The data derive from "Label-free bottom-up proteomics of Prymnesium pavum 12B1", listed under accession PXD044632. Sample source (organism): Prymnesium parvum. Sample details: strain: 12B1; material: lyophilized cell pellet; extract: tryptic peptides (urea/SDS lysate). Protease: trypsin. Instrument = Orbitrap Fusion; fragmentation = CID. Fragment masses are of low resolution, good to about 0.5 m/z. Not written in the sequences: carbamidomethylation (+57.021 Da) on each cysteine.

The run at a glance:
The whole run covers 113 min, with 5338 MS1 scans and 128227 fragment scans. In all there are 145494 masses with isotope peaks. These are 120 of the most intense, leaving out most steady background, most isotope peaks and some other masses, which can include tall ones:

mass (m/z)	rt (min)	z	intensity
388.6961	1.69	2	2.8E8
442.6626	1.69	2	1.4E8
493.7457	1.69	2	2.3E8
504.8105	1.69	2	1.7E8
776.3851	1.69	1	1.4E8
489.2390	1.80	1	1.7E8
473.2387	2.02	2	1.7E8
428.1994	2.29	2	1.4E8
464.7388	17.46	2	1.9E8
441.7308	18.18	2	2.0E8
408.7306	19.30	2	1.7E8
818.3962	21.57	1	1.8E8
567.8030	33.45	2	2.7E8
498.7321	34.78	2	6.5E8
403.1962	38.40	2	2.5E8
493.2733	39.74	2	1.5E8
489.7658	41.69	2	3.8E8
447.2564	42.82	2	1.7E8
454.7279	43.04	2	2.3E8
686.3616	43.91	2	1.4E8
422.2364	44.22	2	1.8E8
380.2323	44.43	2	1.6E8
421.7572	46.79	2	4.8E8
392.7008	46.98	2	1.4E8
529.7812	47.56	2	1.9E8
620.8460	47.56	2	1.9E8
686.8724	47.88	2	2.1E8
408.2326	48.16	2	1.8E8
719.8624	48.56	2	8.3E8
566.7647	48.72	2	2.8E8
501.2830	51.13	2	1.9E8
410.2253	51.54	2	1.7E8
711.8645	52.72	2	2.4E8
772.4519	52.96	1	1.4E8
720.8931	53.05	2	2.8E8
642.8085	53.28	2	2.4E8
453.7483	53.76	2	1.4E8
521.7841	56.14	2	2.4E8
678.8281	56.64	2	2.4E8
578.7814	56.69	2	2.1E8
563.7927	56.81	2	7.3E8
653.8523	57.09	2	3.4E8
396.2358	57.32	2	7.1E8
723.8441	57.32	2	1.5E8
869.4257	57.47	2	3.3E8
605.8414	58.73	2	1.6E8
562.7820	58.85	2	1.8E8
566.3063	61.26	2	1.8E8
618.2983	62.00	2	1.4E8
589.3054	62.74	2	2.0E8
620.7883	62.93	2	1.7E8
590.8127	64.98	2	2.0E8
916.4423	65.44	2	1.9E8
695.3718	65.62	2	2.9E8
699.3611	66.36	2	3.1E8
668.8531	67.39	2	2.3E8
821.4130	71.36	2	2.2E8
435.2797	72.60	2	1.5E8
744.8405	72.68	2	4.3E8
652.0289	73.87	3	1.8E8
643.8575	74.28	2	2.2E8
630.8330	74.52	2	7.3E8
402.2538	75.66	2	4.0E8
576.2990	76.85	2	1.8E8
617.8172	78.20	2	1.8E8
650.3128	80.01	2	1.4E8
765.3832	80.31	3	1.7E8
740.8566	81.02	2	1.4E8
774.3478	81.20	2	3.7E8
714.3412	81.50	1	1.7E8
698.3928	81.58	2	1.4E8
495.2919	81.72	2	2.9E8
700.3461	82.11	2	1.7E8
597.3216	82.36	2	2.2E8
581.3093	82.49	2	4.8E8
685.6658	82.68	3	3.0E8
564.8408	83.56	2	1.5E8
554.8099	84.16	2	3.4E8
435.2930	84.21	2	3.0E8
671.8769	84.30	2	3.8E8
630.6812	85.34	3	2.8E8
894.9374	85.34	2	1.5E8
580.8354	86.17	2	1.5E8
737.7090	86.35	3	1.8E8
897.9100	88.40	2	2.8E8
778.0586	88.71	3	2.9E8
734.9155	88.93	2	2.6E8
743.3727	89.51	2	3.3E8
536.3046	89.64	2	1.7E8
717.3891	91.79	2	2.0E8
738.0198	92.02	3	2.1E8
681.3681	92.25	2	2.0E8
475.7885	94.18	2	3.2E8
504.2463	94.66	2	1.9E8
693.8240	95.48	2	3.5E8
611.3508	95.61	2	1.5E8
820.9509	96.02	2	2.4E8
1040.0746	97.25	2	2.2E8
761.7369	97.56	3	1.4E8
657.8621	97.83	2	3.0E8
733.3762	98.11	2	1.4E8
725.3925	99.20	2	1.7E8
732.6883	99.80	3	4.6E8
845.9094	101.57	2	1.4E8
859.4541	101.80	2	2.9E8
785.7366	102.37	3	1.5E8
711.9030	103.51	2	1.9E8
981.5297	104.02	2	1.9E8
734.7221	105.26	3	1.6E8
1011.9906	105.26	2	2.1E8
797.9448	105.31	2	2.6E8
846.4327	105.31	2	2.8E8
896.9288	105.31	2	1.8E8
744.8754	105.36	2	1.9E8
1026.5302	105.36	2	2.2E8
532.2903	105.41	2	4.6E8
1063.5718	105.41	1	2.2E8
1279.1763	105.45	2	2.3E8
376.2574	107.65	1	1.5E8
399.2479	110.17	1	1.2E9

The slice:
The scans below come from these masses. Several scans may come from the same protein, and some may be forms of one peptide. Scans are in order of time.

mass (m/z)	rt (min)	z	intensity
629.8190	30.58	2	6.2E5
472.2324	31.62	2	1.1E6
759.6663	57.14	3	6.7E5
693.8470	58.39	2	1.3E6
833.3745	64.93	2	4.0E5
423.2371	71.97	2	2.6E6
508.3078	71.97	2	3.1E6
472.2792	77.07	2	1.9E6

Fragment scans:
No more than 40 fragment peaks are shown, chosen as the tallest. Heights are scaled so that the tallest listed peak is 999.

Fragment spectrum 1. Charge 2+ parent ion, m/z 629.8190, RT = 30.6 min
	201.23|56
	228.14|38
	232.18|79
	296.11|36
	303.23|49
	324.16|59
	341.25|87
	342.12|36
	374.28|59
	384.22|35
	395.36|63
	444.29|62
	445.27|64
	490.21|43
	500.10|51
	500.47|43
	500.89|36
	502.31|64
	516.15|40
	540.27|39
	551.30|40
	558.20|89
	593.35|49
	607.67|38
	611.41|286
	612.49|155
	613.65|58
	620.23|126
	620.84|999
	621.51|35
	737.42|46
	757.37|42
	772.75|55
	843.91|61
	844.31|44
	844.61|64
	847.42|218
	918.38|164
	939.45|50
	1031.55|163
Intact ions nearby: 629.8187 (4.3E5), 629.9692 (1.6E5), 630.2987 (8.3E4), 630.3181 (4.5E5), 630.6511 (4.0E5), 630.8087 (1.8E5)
Proposed sequence: QVIASEEQAAGR - 99%
Explained peaks:
228.14	b2
232.18	y2
303.23	y3
324.16	b3-NH3
341.25	b3
374.28	y4
384.22	a4
395.36	b4-NH3
502.31	y5
611.41	b6-NH3
620.84	precursor-H2O++
757.37	b7
847.42	y8
918.38	y9
939.45	b9-NH3
1031.55	y10

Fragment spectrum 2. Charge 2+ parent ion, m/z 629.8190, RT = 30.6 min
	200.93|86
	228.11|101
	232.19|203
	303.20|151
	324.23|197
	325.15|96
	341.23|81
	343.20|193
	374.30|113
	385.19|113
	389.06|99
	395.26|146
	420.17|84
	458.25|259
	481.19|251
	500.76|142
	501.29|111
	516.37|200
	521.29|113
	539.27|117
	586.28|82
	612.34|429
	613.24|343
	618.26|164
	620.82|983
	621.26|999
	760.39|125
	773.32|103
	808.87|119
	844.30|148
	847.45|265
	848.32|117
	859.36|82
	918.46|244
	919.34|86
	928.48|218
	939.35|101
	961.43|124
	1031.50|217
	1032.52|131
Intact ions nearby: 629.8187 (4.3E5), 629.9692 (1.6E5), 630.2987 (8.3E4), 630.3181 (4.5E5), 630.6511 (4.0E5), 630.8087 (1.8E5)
The same precursor as scan 1 and at about the same time. Shared peaks include that scan's b2, b3, y2, y3, y4, y8, y9 and y10.
Proposed sequence: QVIASEEQAAGR - 99%
Explained peaks:
228.11	b2
232.19	y2
303.20	y3
324.23	b3-NH3
341.23	b3
374.30	y4
395.26	b4-NH3
516.37	y10++
621.26	precursor-H2O++
760.39	y7
847.45	y8
848.32	y8 isotope
918.46	y9
919.34	y9 isotope
928.48	a9
1031.50	y10
1032.52	y10 isotope

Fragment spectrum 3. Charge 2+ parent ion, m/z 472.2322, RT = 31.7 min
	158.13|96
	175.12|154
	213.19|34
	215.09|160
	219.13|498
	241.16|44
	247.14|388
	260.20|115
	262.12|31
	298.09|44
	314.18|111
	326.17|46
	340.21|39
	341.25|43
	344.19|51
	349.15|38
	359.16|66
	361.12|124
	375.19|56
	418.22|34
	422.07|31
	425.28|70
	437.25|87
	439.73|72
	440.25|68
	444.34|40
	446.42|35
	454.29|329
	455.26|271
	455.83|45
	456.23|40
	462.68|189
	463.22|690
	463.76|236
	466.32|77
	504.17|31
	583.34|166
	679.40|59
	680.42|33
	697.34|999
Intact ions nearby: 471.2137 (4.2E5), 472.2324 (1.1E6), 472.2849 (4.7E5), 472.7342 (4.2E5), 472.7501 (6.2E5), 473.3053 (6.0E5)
Proposed sequence: FVNGTSYR - 98%
Explained peaks:
158.13	y1-NH3
175.12	y1
219.13	a2
247.14	b2
344.19	b3-NH3
349.15	y6++
361.12	b3
418.22	b4
425.28	y3
463.22	precursor-H2O++
583.34	y5
679.40	y6-H2O
680.42	y6-H2O isotope
697.34	y6

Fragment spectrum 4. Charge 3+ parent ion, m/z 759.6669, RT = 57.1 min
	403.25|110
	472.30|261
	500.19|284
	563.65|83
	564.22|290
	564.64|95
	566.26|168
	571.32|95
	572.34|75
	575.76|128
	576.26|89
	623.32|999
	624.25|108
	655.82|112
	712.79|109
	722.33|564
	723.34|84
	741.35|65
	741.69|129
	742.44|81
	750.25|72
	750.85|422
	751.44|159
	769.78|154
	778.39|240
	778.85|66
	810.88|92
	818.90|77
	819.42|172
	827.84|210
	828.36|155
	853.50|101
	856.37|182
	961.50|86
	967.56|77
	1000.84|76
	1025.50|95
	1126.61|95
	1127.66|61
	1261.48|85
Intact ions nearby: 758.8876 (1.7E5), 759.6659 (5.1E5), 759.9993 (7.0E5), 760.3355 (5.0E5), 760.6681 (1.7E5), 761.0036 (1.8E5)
Proposed sequence: YLTEHPDPNNENMVGYNNR - 99%
Explained peaks:
403.25	y3
566.26	y4
623.32	y5
624.25	y5 isotope
655.82	b11++
712.79	b12++
722.33	y6
741.35	b6
778.39	b13++
818.90	b14-H2O++
827.84	b14++
853.50	y7
856.37	b7 or b15++
967.56	y8
1000.84	y17++

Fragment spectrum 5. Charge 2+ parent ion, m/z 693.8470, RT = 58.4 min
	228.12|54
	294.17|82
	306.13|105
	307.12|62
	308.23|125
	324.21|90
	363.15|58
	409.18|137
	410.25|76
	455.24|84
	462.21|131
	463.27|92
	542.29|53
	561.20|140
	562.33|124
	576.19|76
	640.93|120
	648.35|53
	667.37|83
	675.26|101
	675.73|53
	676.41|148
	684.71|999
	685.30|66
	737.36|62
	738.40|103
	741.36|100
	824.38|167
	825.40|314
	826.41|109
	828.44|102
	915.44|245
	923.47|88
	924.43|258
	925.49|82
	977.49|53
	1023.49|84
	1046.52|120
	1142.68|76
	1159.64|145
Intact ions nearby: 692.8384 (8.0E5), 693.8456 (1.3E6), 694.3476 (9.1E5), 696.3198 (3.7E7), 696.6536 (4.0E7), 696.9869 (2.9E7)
Proposed sequence: QVLMSSGSTTFTK - 99%
Explained peaks:
228.12	b2
324.21	b3-NH3
455.24	b4-NH3
542.29	b5-NH3
667.37	y6-NH3
684.71	precursor-H2O++
741.36	y7
828.44	y8
915.44	y9
1046.52	y10
1142.68	y11-NH3
1159.64	y11

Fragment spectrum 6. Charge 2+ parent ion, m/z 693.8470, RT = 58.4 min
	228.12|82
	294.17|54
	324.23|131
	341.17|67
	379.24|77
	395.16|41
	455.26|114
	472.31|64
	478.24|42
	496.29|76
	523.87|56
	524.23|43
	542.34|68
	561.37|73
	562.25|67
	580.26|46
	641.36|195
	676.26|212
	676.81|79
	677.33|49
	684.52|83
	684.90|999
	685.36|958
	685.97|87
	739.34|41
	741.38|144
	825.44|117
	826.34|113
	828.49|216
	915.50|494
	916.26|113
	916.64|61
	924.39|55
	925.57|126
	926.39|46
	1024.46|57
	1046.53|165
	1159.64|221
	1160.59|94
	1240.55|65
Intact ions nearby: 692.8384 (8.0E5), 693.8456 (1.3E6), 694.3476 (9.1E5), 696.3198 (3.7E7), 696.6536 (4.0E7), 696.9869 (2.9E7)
Same precursor as scan 5 and at about the same time. The peaks in common include that scan's b2, y7, y8, y9, y10 and y11.
Proposed sequence: QVLMSSGSTTFTK - 99%
Explained peaks:
228.12	b2
324.23	b3-NH3
341.17	b3
395.16	y3
455.26	b4-NH3
472.31	b4
478.24	y4-H2O
496.29	y4
523.87	y10++
542.34	b5-NH3
684.52	y6
684.90	precursor-H2O++
741.38	y7
828.49	y8
915.50	y9
1046.53	y10
1159.64	y11
1160.59	y11 isotope
1240.55	b12

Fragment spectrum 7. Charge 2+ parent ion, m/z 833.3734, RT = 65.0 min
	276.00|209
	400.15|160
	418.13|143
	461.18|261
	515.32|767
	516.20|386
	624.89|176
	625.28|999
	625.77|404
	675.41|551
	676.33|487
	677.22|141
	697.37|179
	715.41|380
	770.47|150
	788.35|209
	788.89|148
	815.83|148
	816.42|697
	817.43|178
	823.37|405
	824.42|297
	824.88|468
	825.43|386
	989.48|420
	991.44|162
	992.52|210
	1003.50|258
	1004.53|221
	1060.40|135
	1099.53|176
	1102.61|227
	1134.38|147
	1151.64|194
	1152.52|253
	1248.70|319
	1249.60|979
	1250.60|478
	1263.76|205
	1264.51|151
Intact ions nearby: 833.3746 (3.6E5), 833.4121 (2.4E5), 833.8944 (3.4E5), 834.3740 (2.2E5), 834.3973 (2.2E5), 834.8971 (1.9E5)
Proposed sequence: CSGVCVTNICPGSVR - 90%
Explained peaks:
418.13	y4
515.32	y5
675.41	y6
770.47	y7-H2O
788.35	y7
991.44	b9
1003.50	y9
1102.61	y10
1134.38	b10-NH3
1151.64	b10

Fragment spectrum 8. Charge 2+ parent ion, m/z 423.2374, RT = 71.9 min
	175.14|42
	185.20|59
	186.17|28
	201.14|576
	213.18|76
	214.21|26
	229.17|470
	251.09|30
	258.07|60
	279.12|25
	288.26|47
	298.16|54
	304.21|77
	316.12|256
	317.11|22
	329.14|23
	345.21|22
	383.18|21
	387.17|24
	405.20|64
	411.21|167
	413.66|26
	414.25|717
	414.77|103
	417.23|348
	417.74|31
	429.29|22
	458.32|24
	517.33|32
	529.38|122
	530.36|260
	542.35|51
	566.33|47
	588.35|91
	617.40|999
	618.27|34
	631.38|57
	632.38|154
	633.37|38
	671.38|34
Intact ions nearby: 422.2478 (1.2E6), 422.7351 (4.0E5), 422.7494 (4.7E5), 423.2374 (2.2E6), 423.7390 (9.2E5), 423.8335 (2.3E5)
Proposed sequence: DLSILER - 75%
Explained peaks:
175.14	y1
201.14	a2
229.17	b2
288.26	a3
298.16	b3-H2O
304.21	y2
316.12	b3
411.21	b4-H2O
414.25	precursor-H2O++
417.23	y3
429.29	b4
530.36	y4
542.35	b5
617.40	y5
618.27	y5 isotope
671.38	b6

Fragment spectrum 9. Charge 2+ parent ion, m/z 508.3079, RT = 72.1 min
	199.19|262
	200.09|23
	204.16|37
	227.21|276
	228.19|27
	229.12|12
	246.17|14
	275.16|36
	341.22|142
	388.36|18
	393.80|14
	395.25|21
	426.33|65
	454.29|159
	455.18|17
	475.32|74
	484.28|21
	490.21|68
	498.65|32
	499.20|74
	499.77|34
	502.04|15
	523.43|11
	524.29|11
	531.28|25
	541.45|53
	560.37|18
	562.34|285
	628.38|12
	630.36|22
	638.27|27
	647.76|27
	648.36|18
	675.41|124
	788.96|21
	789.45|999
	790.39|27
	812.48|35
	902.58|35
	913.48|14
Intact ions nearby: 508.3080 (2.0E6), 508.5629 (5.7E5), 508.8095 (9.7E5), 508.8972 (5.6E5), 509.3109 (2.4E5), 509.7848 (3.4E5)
Proposed sequence: IINISSIAGK - 99%
Explained peaks:
199.19	a2
204.16	y2
227.21	b2
275.16	y3
341.22	b3
395.25	y8++
426.33	a4
454.29	b4
455.18	b4 isotope
475.32	y5
541.45	b5
562.34	y6
628.38	b6
675.41	y7
789.45	y8
790.39	y8 isotope
812.48	b8
902.58	y9

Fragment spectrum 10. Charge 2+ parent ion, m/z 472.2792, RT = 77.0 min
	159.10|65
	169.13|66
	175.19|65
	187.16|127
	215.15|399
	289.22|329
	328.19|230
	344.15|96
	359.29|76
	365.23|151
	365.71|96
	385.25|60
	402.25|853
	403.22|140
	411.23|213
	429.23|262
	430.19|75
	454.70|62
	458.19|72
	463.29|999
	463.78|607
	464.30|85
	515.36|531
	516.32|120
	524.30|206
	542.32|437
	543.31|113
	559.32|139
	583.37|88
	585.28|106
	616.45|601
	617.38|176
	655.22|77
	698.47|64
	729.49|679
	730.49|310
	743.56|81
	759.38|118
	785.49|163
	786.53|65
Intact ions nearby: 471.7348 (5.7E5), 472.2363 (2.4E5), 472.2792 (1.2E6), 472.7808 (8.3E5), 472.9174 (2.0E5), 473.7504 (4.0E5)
Proposed sequence: VDLTLLNR - 99%
Explained peaks:
175.19	y1
187.16	a2
215.15	b2
289.22	y2
328.19	b3
365.23	y6++
385.25	y3-NH3
402.25	y3
403.22	y3 isotope
411.23	b4-H2O
429.23	b4
430.19	b4 isotope
463.29	precursor-H2O++
515.36	y4
516.32	y4 isotope
524.30	b5-H2O
542.32	b5
543.31	b5 isotope
616.45	y5
617.38	y5 isotope
729.49	y6
730.49	y6 isotope

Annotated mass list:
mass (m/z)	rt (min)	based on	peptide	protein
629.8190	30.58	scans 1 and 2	QVIASEEQAAGR	Uncharacterized protein (A0AB34K4Q4)
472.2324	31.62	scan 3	FVNGTSYR	MPN domain-containing protein (A0AB34IJZ9)
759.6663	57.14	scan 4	YLTEHPDPNNENMVGYNNR	MPN domain-containing protein (A0AB34IJZ9)
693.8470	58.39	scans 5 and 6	QVLMSSGSTTFTK	MPN domain-containing protein (A0AB34IJZ9)
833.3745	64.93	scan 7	CSGVCVTNICPGSVR	Dehydrogenase/reductase SDR family member 7B (A0AB34J2N6)
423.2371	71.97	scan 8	DLSILER (uncertain)	-
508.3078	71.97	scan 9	IINISSIAGK	Dehydrogenase/reductase SDR family member 7B (A0AB34J2N6)
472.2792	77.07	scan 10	VDLTLLNR	MPN domain-containing protein (A0AB34IJZ9)

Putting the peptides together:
- Scans 3, 4, 5, 6 and 10: 4 peptides of MPN domain-containing protein (AB1Y20_013004, A0AB34IJZ9). These scans cover residues 333-340, 1107-1114, 1232-1250 and 1365-1377 of its 2454 residues.
- Scans 7 and 9: 2 peptides of Dehydrogenase/reductase SDR family member 7B (AB1Y20_005996, A0AB34J2N6). These scans cover residues 192-201 and 232-246 of its 335 residues.